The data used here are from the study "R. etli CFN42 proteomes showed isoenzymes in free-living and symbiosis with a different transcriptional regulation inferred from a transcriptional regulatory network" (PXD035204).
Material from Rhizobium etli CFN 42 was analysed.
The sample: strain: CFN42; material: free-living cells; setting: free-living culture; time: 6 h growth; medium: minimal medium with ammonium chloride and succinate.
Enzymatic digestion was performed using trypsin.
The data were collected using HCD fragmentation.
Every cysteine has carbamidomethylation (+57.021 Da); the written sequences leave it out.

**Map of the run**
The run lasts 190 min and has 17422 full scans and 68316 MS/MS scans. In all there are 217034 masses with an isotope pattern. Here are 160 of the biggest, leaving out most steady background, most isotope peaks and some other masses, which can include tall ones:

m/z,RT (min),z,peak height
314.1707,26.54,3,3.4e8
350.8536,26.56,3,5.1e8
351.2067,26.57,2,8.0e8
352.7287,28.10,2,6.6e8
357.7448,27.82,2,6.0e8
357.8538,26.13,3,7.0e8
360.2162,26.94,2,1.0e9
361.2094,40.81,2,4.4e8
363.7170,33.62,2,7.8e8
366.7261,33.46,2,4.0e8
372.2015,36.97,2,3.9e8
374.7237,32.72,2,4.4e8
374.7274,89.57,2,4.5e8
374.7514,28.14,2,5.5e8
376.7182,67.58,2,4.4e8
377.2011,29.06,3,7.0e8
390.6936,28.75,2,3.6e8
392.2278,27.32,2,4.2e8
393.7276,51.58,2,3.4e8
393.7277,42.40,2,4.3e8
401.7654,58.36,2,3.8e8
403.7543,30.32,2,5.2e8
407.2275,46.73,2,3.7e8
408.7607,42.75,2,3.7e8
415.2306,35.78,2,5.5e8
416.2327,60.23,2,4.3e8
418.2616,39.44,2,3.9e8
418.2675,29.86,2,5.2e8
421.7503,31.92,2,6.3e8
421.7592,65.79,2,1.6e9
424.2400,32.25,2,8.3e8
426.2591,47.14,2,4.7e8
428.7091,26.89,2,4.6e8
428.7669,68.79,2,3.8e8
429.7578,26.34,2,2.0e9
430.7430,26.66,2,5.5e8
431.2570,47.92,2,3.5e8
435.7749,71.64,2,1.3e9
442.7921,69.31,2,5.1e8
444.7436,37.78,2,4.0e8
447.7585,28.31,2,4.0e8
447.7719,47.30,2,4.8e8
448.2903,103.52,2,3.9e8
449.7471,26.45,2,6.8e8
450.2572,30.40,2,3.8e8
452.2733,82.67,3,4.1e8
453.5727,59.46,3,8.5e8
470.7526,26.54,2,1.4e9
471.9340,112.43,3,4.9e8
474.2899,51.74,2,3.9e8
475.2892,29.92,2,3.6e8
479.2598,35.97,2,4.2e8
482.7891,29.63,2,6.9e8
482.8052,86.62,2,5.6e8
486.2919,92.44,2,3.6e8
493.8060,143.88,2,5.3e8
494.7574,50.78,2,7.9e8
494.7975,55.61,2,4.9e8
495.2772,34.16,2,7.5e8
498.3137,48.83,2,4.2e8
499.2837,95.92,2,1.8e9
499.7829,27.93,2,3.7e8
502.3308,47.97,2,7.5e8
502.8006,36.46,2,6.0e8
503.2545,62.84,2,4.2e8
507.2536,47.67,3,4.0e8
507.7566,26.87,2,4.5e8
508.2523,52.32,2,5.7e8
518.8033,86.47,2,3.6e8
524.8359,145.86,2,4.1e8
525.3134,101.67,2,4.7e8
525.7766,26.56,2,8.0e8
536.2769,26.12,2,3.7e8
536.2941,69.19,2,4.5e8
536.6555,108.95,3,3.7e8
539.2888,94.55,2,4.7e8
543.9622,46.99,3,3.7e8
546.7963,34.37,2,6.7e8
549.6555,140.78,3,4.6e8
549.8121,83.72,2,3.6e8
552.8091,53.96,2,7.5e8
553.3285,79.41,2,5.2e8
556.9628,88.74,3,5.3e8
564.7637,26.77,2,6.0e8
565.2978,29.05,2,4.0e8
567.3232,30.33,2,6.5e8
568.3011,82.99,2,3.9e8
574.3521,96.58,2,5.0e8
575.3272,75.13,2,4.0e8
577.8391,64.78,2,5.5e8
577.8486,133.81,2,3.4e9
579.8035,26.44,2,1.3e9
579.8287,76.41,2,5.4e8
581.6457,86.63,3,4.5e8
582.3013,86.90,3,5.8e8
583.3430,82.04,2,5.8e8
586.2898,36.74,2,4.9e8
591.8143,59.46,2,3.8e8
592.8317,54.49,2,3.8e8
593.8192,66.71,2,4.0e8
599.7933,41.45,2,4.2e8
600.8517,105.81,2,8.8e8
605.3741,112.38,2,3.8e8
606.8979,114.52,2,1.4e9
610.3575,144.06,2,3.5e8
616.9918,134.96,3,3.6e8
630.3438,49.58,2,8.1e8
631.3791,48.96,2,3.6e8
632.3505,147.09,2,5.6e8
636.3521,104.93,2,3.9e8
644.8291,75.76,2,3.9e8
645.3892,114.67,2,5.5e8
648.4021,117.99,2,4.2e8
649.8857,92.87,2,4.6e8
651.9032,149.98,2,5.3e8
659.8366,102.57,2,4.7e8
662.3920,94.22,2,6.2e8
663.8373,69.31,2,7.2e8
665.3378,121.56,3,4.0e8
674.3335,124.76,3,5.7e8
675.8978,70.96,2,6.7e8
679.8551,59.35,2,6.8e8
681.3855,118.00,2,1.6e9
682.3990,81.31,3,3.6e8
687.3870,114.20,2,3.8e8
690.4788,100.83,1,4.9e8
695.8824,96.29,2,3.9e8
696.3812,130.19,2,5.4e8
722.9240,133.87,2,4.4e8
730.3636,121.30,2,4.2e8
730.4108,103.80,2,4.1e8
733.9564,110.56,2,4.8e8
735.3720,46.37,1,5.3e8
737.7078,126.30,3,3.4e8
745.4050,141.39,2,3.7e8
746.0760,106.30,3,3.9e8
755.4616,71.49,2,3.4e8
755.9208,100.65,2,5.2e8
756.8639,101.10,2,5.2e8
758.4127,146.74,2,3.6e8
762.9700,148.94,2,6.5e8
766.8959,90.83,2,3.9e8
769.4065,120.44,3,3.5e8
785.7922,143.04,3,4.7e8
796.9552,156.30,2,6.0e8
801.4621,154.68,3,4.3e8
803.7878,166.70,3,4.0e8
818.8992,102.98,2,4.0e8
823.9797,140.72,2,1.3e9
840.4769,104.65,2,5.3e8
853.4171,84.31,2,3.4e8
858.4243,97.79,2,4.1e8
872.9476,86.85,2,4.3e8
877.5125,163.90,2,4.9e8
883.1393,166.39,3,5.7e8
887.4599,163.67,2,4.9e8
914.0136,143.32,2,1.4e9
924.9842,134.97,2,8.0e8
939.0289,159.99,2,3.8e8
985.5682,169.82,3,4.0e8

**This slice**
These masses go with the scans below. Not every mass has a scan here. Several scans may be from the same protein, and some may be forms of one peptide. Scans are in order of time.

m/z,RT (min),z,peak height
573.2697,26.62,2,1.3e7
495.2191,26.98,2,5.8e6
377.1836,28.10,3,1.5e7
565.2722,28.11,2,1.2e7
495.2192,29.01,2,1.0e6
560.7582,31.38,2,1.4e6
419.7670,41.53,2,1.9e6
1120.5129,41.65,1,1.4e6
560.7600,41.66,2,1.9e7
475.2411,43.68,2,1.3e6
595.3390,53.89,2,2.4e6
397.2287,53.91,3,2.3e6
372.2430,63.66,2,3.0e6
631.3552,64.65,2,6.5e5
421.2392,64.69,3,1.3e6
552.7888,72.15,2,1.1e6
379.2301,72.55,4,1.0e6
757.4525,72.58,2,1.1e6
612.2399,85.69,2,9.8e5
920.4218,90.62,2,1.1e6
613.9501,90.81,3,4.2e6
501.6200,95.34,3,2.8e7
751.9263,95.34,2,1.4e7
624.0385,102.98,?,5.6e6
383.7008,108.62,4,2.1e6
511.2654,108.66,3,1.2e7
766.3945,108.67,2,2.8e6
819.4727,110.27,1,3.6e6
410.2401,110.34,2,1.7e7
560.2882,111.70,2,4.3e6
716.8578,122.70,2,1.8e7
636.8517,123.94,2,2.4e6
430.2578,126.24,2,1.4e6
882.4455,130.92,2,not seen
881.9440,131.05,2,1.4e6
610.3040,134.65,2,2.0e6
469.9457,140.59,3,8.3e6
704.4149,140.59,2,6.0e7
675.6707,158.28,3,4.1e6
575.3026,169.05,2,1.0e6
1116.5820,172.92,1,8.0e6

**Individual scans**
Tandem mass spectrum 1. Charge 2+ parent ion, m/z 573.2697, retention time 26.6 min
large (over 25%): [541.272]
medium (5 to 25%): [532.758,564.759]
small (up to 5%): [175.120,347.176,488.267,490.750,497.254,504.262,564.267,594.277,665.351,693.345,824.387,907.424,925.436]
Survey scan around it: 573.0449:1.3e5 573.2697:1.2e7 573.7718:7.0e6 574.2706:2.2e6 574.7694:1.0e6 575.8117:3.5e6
Matched peaks: y1 175.120 | b6++ 347.176 | y4-CH4SO 488.267 | precursor-CH4SO++ 541.272 | precursor-H2O++ 564.267 | precursor-NH3++ 564.759 | b5 594.277 | a6 665.351 | b6 693.345 | b7 824.387 | b8-CH4SO 907.424 | y8-CH4SO 925.436
Interpretation: RGNHEVMM[Oxidation]R, 80% or RGNHEVM[Oxidation]MR, 10%
Positional isomers that this scan does not fully resolve.
From: Aconitate hydratase (acnA, Q2K397)

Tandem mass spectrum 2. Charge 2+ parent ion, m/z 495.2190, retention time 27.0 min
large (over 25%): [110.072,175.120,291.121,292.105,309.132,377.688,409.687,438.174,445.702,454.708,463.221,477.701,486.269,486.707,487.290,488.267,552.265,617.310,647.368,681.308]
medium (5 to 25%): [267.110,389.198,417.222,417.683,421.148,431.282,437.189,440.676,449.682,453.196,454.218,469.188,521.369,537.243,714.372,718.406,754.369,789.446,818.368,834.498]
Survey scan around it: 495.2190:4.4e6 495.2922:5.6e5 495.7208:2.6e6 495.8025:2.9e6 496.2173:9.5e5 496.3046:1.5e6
Matched peaks: immonium H 110.072 | y1 175.120 | b3-H2O 291.121 | b3-NH3 292.105 | b3 309.132 | y6-CH4SO++ 377.688 | y3-CH4SO 389.198 | y6++ 409.687 | b4-NH3 421.148 | b4 438.174 | y3 453.196 | precursor-CH4SO++ 463.221 | precursor-NH3++ 486.707 | y4-CH4SO 488.267 | b5 537.243 | y4 552.265 | y5-CH4SO 617.310 | y5 681.308 | y6-CH4SO 754.369 | y6 818.368
Interpretation: GNHEVMM[Oxidation]R, 60% or GNHEVM[Oxidation]MR, 40%
Positional isomers that this scan does not fully resolve.
From: Aconitate hydratase (acnA, Q2K397)

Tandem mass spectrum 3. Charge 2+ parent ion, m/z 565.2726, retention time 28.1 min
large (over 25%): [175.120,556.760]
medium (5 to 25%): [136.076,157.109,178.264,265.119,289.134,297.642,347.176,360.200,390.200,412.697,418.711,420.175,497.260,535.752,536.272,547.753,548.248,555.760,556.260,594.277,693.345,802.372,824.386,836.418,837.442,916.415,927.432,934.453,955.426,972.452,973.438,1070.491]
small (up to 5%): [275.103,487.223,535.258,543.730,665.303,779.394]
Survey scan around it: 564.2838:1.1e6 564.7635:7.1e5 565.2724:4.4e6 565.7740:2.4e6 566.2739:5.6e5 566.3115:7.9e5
Matched peaks: y1-H2O 157.109 | y1 175.120 | y2-NH3 289.134 | b5++ 297.642 | b6++ 347.176 | b7++ 412.697 | y3-NH3 420.175 | y8++ 487.223 | y4 536.272 | precursor-NH3++ 556.760 | b5 594.277 | b6 693.345 | y6 802.372 | b7 824.386 | y7 916.415 | a8 927.432 | b8 955.426 | y8 973.438
Interpretation: RGNHEVMMR, 99%
From: Aconitate hydratase (acnA, Q2K397)
Probably mixed in: EYGPGQHGQR (2+), giving y3 360.200 | y4 497.260 | y7 779.394 | y8 836.418

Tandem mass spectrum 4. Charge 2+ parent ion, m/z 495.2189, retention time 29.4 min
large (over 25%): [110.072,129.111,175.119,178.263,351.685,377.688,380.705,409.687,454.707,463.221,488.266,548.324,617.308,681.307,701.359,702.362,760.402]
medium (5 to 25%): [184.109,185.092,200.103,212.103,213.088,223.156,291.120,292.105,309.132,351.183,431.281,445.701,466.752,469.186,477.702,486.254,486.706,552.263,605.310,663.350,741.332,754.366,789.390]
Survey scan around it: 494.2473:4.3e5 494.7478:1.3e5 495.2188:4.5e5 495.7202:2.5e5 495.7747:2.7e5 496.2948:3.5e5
Matched peaks: immonium H 110.072 | y1 175.119 | b3-H2O 291.120 | b3-NH3 292.105 | b3 309.132 | y6-CH4SO++ 377.688 | y6++ 409.687 | precursor-CH4SO++ 463.221 | precursor-NH3++ 486.706 | y4-CH4SO 488.266 | y4 552.263 | y5-CH4SO 617.308 | y5 681.307 | y6-CH4SO 754.366
Interpretation: GNHEVMM[Oxidation]R, 50% or GNHEVM[Oxidation]MR, 50%
Positional isomers that this scan does not fully resolve.
From: Aconitate hydratase (acnA, Q2K397)

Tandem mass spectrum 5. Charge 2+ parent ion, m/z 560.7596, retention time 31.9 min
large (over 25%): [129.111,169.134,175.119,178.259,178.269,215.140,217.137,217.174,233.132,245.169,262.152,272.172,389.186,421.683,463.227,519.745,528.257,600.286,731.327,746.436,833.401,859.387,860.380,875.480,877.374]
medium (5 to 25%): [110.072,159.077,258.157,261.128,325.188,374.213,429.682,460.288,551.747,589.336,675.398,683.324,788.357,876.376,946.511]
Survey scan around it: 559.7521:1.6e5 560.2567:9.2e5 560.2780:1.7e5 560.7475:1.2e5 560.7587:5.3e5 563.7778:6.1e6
Matched peaks: b2 159.077 | y1 175.119 | y2-H2O 258.157 | y4 460.288 | y5 589.336 | y7 833.401
Interpretation: TGEDEEALTR, 90%
From: ATP-dependent Clp protease, ATP-binding subunit protein (clpA, Q2K8Z3)
Probably mixed in: M[Oxidation]LQMHSNSR (2+), giving b2 261.128 | y2 262.152 | b3 389.186 | y4 463.227 | y5 600.286 | y6 731.327 | y7 859.387

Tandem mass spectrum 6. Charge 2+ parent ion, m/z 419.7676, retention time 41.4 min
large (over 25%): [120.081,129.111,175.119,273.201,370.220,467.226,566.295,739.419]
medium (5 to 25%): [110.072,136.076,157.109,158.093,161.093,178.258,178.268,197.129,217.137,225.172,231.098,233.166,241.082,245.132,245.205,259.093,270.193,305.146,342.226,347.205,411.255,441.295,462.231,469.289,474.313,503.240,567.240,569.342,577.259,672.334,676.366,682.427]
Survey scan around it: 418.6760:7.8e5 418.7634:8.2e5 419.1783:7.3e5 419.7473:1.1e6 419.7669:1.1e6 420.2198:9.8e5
Matched peaks: y1-H2O 157.109 | y1-NH3 158.093 | y1 175.119 | b2 270.193 | precursor-NH3++ 411.255 | y5 569.342 | y6 682.427
Interpretation: RLPPLSR, 65%
From: Probable transcriptional regulator protein, AsnC family (RHE_CH00328, Q2KDD6), if the peptide is right

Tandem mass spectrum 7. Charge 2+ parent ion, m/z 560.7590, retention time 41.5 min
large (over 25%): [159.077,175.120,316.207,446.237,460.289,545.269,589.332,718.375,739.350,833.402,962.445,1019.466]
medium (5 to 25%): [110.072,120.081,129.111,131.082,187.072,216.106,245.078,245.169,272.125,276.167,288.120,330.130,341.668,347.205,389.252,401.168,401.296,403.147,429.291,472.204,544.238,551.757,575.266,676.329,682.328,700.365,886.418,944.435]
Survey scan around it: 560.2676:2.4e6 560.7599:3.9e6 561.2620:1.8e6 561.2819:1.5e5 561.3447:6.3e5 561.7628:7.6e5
Same precursor as scan 5, but 10 min later. The peaks in common include that scan's b2, y1, y4, y5 and y7.
Matched peaks: a2 131.082 | b2 159.077 | y1 175.120 | internal-GE 187.072 | internal-ED 245.078 | y2 276.167 | b3 288.120 | internal-EEA 330.130 | y3 389.252 | b4 403.147 | y4 460.289 | precursor-H2O++ 551.757 | y5 589.332 | y6-H2O 700.365 | y6 718.375 | y7 833.402 | y8-H2O 944.435 | y8 962.445 | y9 1019.466
Interpretation: TGEDEEALTR, 99%
From: ATP-dependent Clp protease, ATP-binding subunit protein (clpA, Q2K8Z3)

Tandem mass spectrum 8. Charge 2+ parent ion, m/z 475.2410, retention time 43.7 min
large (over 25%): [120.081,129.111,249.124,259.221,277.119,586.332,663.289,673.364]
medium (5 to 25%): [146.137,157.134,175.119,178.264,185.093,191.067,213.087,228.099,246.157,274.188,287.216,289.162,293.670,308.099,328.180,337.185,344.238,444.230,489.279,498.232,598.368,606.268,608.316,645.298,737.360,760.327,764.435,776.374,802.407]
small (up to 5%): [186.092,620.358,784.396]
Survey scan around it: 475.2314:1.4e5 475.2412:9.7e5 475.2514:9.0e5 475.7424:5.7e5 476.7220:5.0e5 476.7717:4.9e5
Matched peaks: immonium F 120.081 | y1 175.119 | internal-SP 185.093 | a2 249.124 | y2 274.188 | b2 277.119 | y5++ 293.670 | y6-H2O++ 328.180 | y6++ 337.185 | y4 489.279 | y5 586.332 | y6 673.364 | y7-H2O 784.396 | y7 802.407
Interpretation: FESPNTVR, 99%
From: Probable mercury(II) reductase protein (RHE_PE00270, Q2K0R0)

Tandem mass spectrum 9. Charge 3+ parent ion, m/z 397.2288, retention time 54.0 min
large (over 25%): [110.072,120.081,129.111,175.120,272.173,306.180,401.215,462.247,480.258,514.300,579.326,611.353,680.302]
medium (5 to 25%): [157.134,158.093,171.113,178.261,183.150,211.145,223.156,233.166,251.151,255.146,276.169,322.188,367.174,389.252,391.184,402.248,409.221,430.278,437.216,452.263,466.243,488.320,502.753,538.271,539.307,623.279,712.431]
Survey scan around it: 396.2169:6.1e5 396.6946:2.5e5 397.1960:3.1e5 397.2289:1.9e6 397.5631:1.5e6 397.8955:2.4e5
Matched peaks: immonium H 110.072 | a2 157.134 | y1-NH3 158.093 | internal-AV 171.113 | y1 175.120 | internal-PL-CO 183.150 | internal-PL 211.145 | y2-NH3 255.146 | y2 272.173 | y5++ 306.180 | b3 322.188 | internal-AHSA 367.174 | y3 401.215 | b4 409.221 | a5 452.263 | b5-H2O 462.247 | b5 480.258 | y4 514.300 | b6 579.326 | y5 611.353
Interpretation: IAHSAVPLEPR, 99%
From: Thiazole synthase (thiG, O34293)

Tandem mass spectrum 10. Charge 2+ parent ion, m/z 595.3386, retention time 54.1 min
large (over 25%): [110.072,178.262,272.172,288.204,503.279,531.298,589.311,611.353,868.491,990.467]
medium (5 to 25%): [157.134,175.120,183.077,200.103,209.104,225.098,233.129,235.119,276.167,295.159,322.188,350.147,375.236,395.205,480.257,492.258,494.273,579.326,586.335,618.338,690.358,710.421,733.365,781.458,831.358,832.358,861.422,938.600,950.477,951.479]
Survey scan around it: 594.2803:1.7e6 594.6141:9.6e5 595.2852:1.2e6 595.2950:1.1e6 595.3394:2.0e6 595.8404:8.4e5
The same neutral mass as scan 9, in a different charge state and at about the same time. Shared peaks include that scan's b3, b5, b6, y1, y2 and y5.
Matched peaks: immonium H 110.072 | a2 157.134 | y1 175.120 | y2 272.172 | b3 322.188 | b5 480.257 | y9-H2O++ 494.273 | y9++ 503.279 | b6 579.326 | precursor-H2O++ 586.335 | y5 611.353 | y6 710.421 | y7 781.458 | y8 868.491
Interpretation: IAHSAVPLEPR, 99%
From: Thiazole synthase (thiG, O34293)
Probably mixed in: LACHPHDPYTPPGYR (3+), giving y3 395.205 | y4 492.258 | y5 589.311 | y6 690.358 | b7 831.358 | y8 950.477

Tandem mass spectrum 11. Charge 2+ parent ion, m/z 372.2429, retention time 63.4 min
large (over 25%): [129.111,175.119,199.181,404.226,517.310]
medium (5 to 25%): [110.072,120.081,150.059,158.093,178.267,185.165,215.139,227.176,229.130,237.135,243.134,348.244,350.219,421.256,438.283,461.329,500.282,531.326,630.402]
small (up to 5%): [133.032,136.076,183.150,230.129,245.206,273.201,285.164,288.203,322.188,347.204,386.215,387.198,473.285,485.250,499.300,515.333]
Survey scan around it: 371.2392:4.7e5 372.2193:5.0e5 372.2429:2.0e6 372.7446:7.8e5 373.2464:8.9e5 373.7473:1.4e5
Matched peaks: y1-NH3 158.093 | y1 175.119 | a2 199.181 | b2 227.176 | y2-NH3 229.130 | y3 347.204 | y4-H2O 386.215 | y4-NH3 387.198 | y4 404.226 | y5-H2O 499.300 | y5-NH3 500.282 | y5 517.310
Interpretation: LLLGTAR, 90%
From: Thiazole synthase (thiG, O34293)

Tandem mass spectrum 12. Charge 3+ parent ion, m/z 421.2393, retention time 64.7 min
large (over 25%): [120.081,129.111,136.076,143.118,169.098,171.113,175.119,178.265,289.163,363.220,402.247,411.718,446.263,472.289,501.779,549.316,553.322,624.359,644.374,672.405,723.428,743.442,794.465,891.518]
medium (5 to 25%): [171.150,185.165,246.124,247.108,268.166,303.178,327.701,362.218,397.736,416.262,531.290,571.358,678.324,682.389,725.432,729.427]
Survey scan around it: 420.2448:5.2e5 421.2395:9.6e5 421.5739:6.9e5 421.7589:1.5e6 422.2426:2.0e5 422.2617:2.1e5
Matched peaks: a2 143.118 | internal-PA 169.098 | b2 171.113 | y1 175.119 | internal-PAV 268.166 | y3 303.178 | y7++ 362.218 | y8++ 397.736 | y4 416.262 | y9++ 446.263 | y10-H2O++ 501.779 | y5 553.322 | y6 624.359 | y7 723.428 | y8 794.465 | y9 891.518
Interpretation: LGAEPAVAHLGAR, 99%
From: Methyl-accepting chemotaxis protein (mcpZch2, Q2KCB1)

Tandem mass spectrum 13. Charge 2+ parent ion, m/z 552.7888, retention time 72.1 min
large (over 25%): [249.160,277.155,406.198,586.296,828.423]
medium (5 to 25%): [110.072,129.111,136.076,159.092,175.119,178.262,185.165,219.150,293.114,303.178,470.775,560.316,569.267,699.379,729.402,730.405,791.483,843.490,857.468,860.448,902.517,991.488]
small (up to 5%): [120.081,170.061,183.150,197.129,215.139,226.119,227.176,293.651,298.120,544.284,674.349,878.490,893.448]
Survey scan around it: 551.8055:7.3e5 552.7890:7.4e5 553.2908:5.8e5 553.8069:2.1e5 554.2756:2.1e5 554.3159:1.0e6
Matched peaks: immonium Y 136.076 | y1 175.119 | a2 249.160 | b2 277.155 | internal-YE 293.114 | y5++ 293.651 | b3 406.198 | y5-NH3 569.267 | y5 586.296 | y6 699.379 | y7 828.423 | y8 991.488
Interpretation: IYEIPGQER, 99%
From: Acetylornithine aminotransferase (argD, Q2KCV1)

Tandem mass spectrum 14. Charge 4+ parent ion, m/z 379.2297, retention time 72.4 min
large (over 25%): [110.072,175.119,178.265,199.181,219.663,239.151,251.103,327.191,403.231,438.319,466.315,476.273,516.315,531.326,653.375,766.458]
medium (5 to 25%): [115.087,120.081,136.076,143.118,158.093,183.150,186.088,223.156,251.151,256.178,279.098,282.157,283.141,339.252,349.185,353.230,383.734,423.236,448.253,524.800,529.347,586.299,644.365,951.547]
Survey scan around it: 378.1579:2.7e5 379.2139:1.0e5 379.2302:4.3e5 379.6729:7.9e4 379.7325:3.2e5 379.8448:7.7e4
Matched peaks: immonium H 110.072 | y1-NH3 158.093 | y1 175.119 | internal-GQ 186.088 | internal-LH-CO 223.156 | b2-NH3 239.151 | internal-LH 251.151 | b2 256.178 | internal-PGQ 283.141 | y5++ 327.191 | b3 353.230 | y6++ 383.734 | y3 403.231 | a4 438.319 | b4 466.315 | y8++ 476.273 | y4 516.315 | y9++ 524.800 | y5 653.375 | y6 766.458 | y8 951.547
Interpretation: VRPLPGQLHIVER, 99%
From: Probable transcriptional regulator protein, AsnC family (RHE_CH00328, Q2KDD6)

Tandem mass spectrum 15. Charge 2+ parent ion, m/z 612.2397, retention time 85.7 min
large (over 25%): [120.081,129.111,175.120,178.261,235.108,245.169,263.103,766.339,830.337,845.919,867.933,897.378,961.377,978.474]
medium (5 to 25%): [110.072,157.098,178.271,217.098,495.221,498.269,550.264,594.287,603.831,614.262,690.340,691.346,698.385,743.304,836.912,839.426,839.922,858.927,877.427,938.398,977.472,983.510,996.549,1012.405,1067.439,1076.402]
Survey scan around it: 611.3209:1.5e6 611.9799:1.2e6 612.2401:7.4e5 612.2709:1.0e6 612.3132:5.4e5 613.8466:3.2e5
Matched peaks: immonium F 120.081 | y1 175.120 | a2 235.108 | b2 263.103 | y4-CH4SO 550.264 | y4 614.262 | y5 743.304 | y6-CH4SO 766.339 | y6 830.337 | y7-CH4SO 897.378 | y7 961.377 | y8-CH4SO 1012.405 | y8 1076.402
Interpretation: FDMSEYM[Oxidation]ER, 99%
From: ATP-dependent Clp protease, ATP-binding subunit protein (clpA, Q2K8Z3)

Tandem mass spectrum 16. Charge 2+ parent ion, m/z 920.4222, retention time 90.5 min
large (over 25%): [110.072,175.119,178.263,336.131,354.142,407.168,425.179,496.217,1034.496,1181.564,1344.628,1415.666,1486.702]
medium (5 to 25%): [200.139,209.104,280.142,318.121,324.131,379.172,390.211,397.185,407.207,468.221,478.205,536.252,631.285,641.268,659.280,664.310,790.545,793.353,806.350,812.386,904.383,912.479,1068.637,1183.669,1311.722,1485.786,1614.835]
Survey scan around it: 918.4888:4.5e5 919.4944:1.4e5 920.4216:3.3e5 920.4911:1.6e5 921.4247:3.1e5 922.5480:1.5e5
Matched peaks: immonium H 110.072 | y1 175.119 | internal-HA 209.104 | internal-HAA 280.142 | b3-H2O 336.131 | b3 354.142 | a4 397.185 | b4-H2O 407.168 | y3 407.207 | b4 425.179 | a5 468.221 | b5-H2O 478.205 | b5 496.217 | y4 536.252 | a6 631.285 | b6-H2O 641.268 | b6 659.280 | y5 664.310 | y6 793.353 | b7 806.350 | y13++ 812.386 | y7-NH3 904.383 | y8 1034.496 | y9 1181.564 | y10 1344.628 | y11 1415.666 | y12 1486.702
Interpretation: ESHAAYFLQEQEMTR, 99%
From: ATP-dependent Clp protease, ATP-binding subunit protein (clpA, Q2K8Z3)

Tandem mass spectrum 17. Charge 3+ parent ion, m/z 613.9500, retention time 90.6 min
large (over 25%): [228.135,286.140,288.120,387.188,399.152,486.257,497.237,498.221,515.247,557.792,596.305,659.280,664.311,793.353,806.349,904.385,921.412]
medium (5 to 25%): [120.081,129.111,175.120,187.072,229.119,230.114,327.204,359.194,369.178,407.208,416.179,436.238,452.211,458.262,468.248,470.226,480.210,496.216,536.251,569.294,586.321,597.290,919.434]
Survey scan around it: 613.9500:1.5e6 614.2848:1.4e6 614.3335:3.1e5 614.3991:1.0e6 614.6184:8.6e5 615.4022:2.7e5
The same neutral mass as scan 16, in a different charge state and at about the same time. The peaks in common include scan 16's b5, b6, b7, y1, y3, y4, y5 and y6.
Matched peaks: immonium F 120.081 | y1 175.120 | y3 407.208 | b5 496.216 | b9-H2O++ 515.247 | y4 536.251 | b6 659.280 | y5 664.311 | y6 793.353 | b7 806.349 | y7-NH3 904.385 | b8 919.434 | y7 921.412
Interpretation: ESHAAYFLQEQEMTR, 99%
From: ATP-dependent Clp protease, ATP-binding subunit protein (clpA, Q2K8Z3)

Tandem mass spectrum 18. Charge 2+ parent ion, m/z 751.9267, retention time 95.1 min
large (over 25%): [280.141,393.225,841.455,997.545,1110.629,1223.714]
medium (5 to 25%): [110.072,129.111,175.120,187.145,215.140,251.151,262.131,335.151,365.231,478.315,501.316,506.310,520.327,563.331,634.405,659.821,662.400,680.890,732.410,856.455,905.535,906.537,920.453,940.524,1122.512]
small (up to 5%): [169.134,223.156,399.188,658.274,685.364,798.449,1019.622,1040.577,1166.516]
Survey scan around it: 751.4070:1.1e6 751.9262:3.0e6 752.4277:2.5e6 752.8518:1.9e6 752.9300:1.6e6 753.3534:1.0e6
Matched peaks: immonium H 110.072 | y1 175.120 | internal-HL-CO 223.156 | internal-HL 251.151 | b3-H2O 262.131 | b3 280.141 | a4 365.231 | b4 393.225 | a5 478.315 | y4 501.316 | b5 506.310 | b6 563.331 | a7 634.405 | b7 662.400 | y13++ 680.890 | y8 841.455 | y9 940.524 | y10 997.545 | y11 1110.629 | y12 1223.714
Interpretation: AAHLLGVPAGDNVIR, 99%
From: Acetylornithine aminotransferase (argD, Q2KCV1)

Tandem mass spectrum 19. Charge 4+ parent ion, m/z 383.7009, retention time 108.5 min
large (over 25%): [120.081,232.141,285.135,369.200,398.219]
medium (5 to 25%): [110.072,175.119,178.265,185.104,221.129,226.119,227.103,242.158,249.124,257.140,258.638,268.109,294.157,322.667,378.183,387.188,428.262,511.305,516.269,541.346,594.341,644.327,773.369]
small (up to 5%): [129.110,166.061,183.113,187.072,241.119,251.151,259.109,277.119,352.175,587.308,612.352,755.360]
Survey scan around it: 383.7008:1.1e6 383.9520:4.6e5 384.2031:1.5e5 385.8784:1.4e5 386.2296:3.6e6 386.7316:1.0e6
Matched peaks: immonium H 110.072 | immonium F 120.081 | y1 175.119 | y3++ 185.104 | internal-EG 187.072 | internal-TF-CO 221.129 | y2 232.141 | internal-TF 249.124 | internal-HI 251.151 | a2 257.140 | y4++ 258.638 | internal-FE-H2O 259.109 | internal-FE 277.119 | b2 285.135 | y5++ 294.157 | y6++ 322.667 | y3-NH3 352.175 | y3 369.200 | y7-H2O++ 378.183 | y7++ 387.188 | b3 398.219 | b4 511.305 | y4 516.269 | y5 587.308 | b5-H2O 594.341 | b5 612.352 | y6 644.327 | y7-H2O 755.360 | y7 773.369
Interpretation: FHIITFEGAFHGR, 99%
From: Acetylornithine aminotransferase (argD, Q2KCV1)

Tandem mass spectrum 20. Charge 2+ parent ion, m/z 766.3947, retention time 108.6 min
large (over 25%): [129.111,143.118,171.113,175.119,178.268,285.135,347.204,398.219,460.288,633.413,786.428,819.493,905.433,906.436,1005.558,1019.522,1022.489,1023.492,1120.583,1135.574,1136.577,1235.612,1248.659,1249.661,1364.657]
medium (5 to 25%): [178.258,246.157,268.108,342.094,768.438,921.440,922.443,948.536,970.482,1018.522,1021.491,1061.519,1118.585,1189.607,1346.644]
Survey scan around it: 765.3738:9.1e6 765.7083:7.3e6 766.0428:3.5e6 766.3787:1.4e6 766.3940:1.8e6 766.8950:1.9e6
Same neutral mass as scan 19, in a different charge state and at about the same time. Shared peaks include that scan's b2, b3 and y1.
Matched peaks: y1 175.119 | b2 285.135 | b3 398.219 | y9 1021.491
Interpretation: FHIITFEGAFHGR, 90%
From: Acetylornithine aminotransferase (argD, Q2KCV1)

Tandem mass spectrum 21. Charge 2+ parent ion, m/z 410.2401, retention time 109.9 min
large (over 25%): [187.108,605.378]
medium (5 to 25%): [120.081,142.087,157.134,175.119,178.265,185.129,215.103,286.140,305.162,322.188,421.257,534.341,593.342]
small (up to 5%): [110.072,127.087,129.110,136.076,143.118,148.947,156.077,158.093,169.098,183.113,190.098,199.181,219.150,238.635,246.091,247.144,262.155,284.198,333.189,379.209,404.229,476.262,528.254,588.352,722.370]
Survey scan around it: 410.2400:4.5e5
Matched peaks: immonium F 120.081 | internal-AL-CO 157.134 | y1-NH3 158.093 | y1 175.119 | internal-AL 185.129 | a2 187.108 | b2 215.103 | internal-VF-CO 219.150 | internal-VF 247.144 | internal-VAL 284.198 | b3 286.140 | y2-NH3 305.162 | y2 322.188 | y3-NH3 404.229 | y3 421.257 | y4 534.341 | y5-NH3 588.352 | y5 605.378
Interpretation: DVALVFR, 98%
From: Acetylornithine aminotransferase (argD, Q2KCV1)

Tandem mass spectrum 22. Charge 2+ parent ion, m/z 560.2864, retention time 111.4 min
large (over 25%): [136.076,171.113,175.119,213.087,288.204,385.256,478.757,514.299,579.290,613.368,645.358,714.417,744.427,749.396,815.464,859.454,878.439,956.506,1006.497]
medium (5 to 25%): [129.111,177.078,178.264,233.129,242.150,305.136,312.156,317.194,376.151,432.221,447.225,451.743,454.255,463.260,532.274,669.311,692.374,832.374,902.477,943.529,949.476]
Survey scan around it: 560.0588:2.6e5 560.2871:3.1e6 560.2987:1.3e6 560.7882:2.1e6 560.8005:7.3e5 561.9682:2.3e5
Matched peaks: immonium Y 136.076 | y1 175.119 | internal-PD 213.087 | a2 233.129 | y2 288.204 | internal-PDV 312.156 | b3 376.151 | y8++ 478.757 | y4 532.274 | y5 645.358 | internal-PDVIED 669.311 | y6 744.427 | b7 832.374 | y7 859.454 | y8 956.506
Interpretation: YPDVIEDIR, 99%
From: Acetylornithine aminotransferase (argD, Q2KCV1)
Probably mixed in: LGAEGLFDAAR (2+), giving b2 171.113 | b3 242.150 | y3 317.194 | y4 432.221 | y5 579.290 | y6 692.374 | y7 749.396 | y8 878.439 | y9 949.476 | y10 1006.497

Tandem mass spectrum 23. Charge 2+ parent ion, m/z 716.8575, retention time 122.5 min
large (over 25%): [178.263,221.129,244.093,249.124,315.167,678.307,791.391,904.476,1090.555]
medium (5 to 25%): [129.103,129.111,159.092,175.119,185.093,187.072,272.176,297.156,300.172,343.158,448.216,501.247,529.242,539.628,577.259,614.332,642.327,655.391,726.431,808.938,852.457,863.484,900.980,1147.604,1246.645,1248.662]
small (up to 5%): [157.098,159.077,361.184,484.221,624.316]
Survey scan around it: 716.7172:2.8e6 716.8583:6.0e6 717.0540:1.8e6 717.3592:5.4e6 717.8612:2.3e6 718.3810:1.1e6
Matched peaks: internal-GV-CO 129.103 | internal-GV 157.098 | a2 159.077 | immonium W 159.092 | y1 175.119 | b2 187.072 | b3 244.093 | internal-WL-CO 272.176 | internal-WL 300.172 | a4 315.167 | b4 343.158 | y3 361.184 | y4 448.216 | a5 501.247 | b5 529.242 | y5 577.259 | a6 614.332 | b6-H2O 624.316 | b6 642.327 | y6 678.307 | y7 791.391 | y8 904.476 | y9 1090.555 | y11 1246.645
Interpretation: GEGVWLITESGER, 99%
From: Acetylornithine aminotransferase (argD, Q2KCV1)

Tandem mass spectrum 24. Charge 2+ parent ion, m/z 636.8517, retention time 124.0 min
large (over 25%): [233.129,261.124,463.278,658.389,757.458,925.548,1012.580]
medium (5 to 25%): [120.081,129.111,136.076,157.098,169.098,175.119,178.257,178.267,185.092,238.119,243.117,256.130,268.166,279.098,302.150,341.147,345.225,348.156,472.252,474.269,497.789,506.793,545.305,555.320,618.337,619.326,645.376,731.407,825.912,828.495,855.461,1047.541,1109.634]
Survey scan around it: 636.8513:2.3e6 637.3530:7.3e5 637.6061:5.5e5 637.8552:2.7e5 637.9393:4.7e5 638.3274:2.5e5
Matched peaks: immonium Y 136.076 | internal-PS-CO 157.098 | internal-PA 169.098 | y1 175.119 | internal-PS 185.092 | a2 233.129 | internal-SPA-H2O 238.119 | internal-SPA 256.130 | b2 261.124 | internal-PAV 268.166 | y3 345.225 | b3 348.156 | y9++ 463.278 | y4 474.269 | y10-H2O++ 497.789 | y10++ 506.793 | y5 545.305 | y11++ 555.320 | y6 658.389 | y7 757.458 | y8 828.495 | y9 925.548 | y10 1012.580 | y11 1109.634
Interpretation: YPSPAVLAEAVR, 99%
From: Thiazole synthase (thiG, O34293)

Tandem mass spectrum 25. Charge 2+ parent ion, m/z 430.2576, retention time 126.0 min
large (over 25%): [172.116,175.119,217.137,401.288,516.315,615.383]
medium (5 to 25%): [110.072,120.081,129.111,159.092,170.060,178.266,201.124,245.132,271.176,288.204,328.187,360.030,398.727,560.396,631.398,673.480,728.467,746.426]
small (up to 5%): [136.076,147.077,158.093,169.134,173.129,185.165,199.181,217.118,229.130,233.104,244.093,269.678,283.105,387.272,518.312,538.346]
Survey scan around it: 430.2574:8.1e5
Matched peaks: y1-NH3 158.093 | y1 175.119 | a2 217.137 | b2 245.132 | y2-NH3 271.176 | y2 288.204 | internal-IVD 328.187 | y3 401.288 | y4 516.315 | y5 615.383 | y6 728.467
Interpretation: MIVDLLR, 99%
From: Para-aminobenzoate synthase component I protein (pabB, Q2K4D0)

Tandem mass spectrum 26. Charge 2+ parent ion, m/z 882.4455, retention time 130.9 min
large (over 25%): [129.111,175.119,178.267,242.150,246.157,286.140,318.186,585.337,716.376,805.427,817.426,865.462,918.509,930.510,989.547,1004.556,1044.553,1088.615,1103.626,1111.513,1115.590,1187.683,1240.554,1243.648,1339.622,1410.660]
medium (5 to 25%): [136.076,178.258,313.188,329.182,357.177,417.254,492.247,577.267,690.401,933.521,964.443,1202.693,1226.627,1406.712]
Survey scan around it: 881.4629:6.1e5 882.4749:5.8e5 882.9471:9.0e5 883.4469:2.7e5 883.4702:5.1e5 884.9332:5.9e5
Matched peaks: immonium Y 136.076 | y1 175.119 | y2 246.157 | b3 286.140 | a4 329.182 | b4 357.177 | y5 585.337 | y6 716.376 | y7 817.426 | y8 930.510 | y9 1044.553 | y10 1115.590 | y11-NH3 1226.627 | y11 1243.648 | y12 1406.712
Interpretation: LGDAYQANLTMPIEAR at M+1, 99%
From: Para-aminobenzoate synthase component I protein (pabB, Q2K4D0)

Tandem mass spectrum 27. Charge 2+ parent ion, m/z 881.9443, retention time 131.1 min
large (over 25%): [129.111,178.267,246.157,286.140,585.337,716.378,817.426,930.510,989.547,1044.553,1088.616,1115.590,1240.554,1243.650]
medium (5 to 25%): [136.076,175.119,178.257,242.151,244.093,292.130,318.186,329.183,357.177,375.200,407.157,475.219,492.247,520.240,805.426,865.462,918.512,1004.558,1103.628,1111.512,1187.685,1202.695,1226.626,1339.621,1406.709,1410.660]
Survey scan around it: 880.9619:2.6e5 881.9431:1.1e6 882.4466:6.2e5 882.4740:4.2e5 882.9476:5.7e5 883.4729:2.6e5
Matched peaks: immonium Y 136.076 | y1 175.119 | internal-GDA 244.093 | y2 246.157 | b3 286.140 | internal-YQ 292.130 | a4 329.183 | b4 357.177 | y3 375.200 | internal-GDAY 407.157 | a5 492.247 | b5 520.240 | y5 585.337 | y6 716.378 | y7 817.426 | y8 930.510 | y9 1044.553 | y10 1115.590 | y11-NH3 1226.626 | y11 1243.650 | y12 1406.709
Interpretation: LGDAYQANLTMPIEAR, 99%
From: Para-aminobenzoate synthase component I protein (pabB, Q2K4D0)

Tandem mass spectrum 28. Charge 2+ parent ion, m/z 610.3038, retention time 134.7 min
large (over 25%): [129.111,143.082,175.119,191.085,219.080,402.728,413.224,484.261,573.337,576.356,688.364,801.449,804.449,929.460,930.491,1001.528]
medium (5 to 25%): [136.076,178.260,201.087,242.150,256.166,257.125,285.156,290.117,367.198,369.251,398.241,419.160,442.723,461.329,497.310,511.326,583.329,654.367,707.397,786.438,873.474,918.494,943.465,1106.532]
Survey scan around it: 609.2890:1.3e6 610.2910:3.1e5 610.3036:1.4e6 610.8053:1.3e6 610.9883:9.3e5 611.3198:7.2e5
Matched peaks: y1 175.119 | a2 191.085 | b2 219.080 | b3 290.117 | b4 419.160 | y5 573.337 | y6 688.364 | y7 801.449 | y8 930.491 | y9 1001.528
Interpretation: SMAELDGLLDR, 99%
From: Probable transcriptional regulator protein, AsnC family (RHE_CH00328, Q2KDD6)

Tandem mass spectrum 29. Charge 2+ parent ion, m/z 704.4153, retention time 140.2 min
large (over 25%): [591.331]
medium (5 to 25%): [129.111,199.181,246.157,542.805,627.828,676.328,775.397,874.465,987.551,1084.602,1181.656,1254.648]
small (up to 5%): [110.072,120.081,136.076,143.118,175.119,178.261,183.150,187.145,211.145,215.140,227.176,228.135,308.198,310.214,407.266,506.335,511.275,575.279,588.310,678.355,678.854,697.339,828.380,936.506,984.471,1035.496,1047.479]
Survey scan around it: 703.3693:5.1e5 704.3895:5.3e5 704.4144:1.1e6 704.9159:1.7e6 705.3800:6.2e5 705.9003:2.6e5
Matched peaks: y1 175.119 | internal-LP-CO 183.150 | a2 199.181 | internal-LP 211.145 | b2 227.176 | y2 246.157 | internal-LPP 308.198 | internal-PLV 310.214 | internal-PPLV 407.266 | internal-PPLVV 506.335 | y10++ 542.805 | y5 575.279 | y11++ 591.331 | y6 676.328 | y7 775.397 | y8 874.465 | y9 987.551 | y10 1084.602 | y11 1181.656
Interpretation: LLPPLVVTAEEAR, 99%
From: Acetylornithine aminotransferase (argD, Q2KCV1)

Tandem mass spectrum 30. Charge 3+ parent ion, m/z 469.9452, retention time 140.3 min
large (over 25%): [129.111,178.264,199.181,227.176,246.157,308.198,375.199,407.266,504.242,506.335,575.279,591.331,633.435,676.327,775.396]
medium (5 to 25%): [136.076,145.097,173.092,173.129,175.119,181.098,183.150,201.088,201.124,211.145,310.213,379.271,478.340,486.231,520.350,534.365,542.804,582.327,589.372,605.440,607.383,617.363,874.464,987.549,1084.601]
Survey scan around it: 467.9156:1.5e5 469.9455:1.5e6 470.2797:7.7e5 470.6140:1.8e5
The same neutral mass as scan 29, at another charge and at about the same time. Recurring here: that scan's y5, y6, y7, y8, y9, y10, y10++ and y11++.
Matched peaks: internal-TA-CO 145.097 | internal-TA 173.092 | internal-VT-CO 173.129 | y1 175.119 | internal-LP-CO 183.150 | a2 199.181 | internal-AE 201.088 | internal-VT 201.124 | internal-LP 211.145 | b2 227.176 | y2 246.157 | internal-LPP 308.198 | internal-PLV 310.213 | y3 375.199 | internal-PPLV 407.266 | y4-H2O 486.231 | y4 504.242 | internal-PPLVV 506.335 | b5 534.365 | y10++ 542.804 | y5 575.279 | y11-H2O++ 582.327 | y11++ 591.331 | a6 605.440 | internal-PPLVVT 607.383 | b6 633.435 | y6 676.327 | y7 775.396 | y8 874.464 | y9 987.549 | y10 1084.601
Interpretation: LLPPLVVTAEEAR, 99%
From: Acetylornithine aminotransferase (argD, Q2KCV1)

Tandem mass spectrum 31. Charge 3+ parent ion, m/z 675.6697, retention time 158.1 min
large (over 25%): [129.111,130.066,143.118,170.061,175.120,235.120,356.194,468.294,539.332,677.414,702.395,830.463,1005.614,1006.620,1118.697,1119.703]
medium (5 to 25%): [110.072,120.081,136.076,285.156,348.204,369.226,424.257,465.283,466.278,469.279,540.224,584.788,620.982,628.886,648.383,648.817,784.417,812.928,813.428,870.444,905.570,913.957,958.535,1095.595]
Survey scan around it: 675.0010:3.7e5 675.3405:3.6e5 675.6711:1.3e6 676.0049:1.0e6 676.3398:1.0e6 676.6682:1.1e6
Matched peaks: -
Interpretation: no reliable match

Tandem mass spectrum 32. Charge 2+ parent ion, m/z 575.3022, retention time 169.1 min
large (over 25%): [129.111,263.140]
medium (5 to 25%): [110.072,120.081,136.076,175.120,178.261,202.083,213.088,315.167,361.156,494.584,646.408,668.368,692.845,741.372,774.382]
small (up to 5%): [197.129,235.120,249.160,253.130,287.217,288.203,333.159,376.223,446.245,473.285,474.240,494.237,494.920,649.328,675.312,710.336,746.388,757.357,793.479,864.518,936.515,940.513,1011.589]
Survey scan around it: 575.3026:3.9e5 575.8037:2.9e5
Matched peaks: immonium F 120.081 | b2 202.083 | y2 263.140 | b3 315.167 | internal-VGM[Oxidation]G 361.156 | y3 376.223 | b7 675.312 | a8 746.388 | b8-NH3 757.357 | b8 774.382
Interpretation: SNLVGM[Oxidation]GVIPF, 99%
From: Aconitate hydratase (acnA, Q2K397)

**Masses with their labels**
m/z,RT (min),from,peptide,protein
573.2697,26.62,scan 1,RGNHEVMM[Oxidation]R (site uncertain),acnA
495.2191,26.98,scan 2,GNHEVMM[Oxidation]R (site uncertain),acnA
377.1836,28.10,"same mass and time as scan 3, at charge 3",RGNHEVMMR,acnA
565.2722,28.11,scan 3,RGNHEVMMR,acnA
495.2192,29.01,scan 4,GNHEVMM[Oxidation]R (site uncertain),acnA
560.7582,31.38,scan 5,TGEDEEALTR,clpA
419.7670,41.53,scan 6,RLPPLSR (uncertain),"Probable transcriptional regulator protein, AsnC family (Q2KDD6), if the peptide is right"
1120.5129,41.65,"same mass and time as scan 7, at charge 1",TGEDEEALTR,clpA
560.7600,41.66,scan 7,TGEDEEALTR,clpA
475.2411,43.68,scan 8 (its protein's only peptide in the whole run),FESPNTVR,Probable mercury(II) reductase protein (Q2K0R0) (rests on one peptide)
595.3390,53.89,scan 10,IAHSAVPLEPR,thiG
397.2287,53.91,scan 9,IAHSAVPLEPR,thiG
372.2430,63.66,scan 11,LLLGTAR,thiG
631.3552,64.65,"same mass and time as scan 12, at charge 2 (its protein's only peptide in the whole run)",LGAEPAVAHLGAR,mcpZch2 (rests on one peptide)
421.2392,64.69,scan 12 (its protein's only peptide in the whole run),LGAEPAVAHLGAR,mcpZch2 (rests on one peptide)
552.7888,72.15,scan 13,IYEIPGQER,argD
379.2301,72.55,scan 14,VRPLPGQLHIVER,"Probable transcriptional regulator protein, AsnC family (Q2KDD6)"
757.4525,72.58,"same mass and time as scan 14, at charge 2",VRPLPGQLHIVER,"Probable transcriptional regulator protein, AsnC family (Q2KDD6)"
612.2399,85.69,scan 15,FDMSEYM[Oxidation]ER,clpA
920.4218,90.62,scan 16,ESHAAYFLQEQEMTR,clpA
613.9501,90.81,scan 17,ESHAAYFLQEQEMTR,clpA
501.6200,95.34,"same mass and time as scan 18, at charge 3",AAHLLGVPAGDNVIR,argD
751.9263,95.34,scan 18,AAHLLGVPAGDNVIR,argD
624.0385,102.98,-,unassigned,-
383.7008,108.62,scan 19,FHIITFEGAFHGR,argD
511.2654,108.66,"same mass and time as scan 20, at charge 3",FHIITFEGAFHGR,argD
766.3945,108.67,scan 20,FHIITFEGAFHGR,argD
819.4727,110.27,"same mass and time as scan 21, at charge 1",DVALVFR,argD
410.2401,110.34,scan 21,DVALVFR,argD
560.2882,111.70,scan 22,YPDVIEDIR,argD
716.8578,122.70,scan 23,GEGVWLITESGER,argD
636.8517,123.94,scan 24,YPSPAVLAEAVR,thiG
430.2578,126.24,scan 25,MIVDLLR,pabB
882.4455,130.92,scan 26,LGDAYQANLTMPIEAR at M+1,pabB
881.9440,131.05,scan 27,LGDAYQANLTMPIEAR,pabB
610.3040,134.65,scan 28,SMAELDGLLDR,"Probable transcriptional regulator protein, AsnC family (Q2KDD6)"
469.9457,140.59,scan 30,LLPPLVVTAEEAR,argD
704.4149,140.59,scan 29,LLPPLVVTAEEAR,argD
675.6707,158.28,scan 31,unassigned,-
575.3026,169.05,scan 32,SNLVGM[Oxidation]GVIPF,acnA
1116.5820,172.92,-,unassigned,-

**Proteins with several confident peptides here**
- Scans 1, 2, 3, 4 and 32: 3 peptides of Aconitate hydratase (acnA, Q2K397). These scans cover residues 713-721 and 809-819 of its 896 residues.
- Scans 5, 7, 15, 16 and 17: 3 peptides of ATP-dependent Clp protease, ATP-binding subunit protein (clpA, Q2K8Z3). These scans cover residues 118-132, 534-542 and 640-649 of its 829 residues.
- Scans 9, 10, 11 and 24: 3 peptides of Thiazole synthase (thiG, O34293). These scans cover residues 13-31 and 231-241 of its 257 residues.
- Scans 13, 18, 19, 20, 21, 22, 23, 29 and 30: 7 peptides of Acetylornithine aminotransferase (argD, Q2KCV1). These scans cover residues 21-33, 70-78, 122-134, 303-309, 319-327 and 350-377 of its 399 residues.
- Scans 14 and 28: 2 peptides of Probable transcriptional regulator protein, AsnC family (RHE_CH00328, Q2KDD6). These scans cover residues 76-88 and 116-126 of its 154 residues. Scan 6 may belong here too.
- Scans 25, 26 and 27: 2 peptides of Para-aminobenzoate synthase component I protein (pabB, Q2K4D0). These scans cover residues 134-149 and 234-240 of its 385 residues.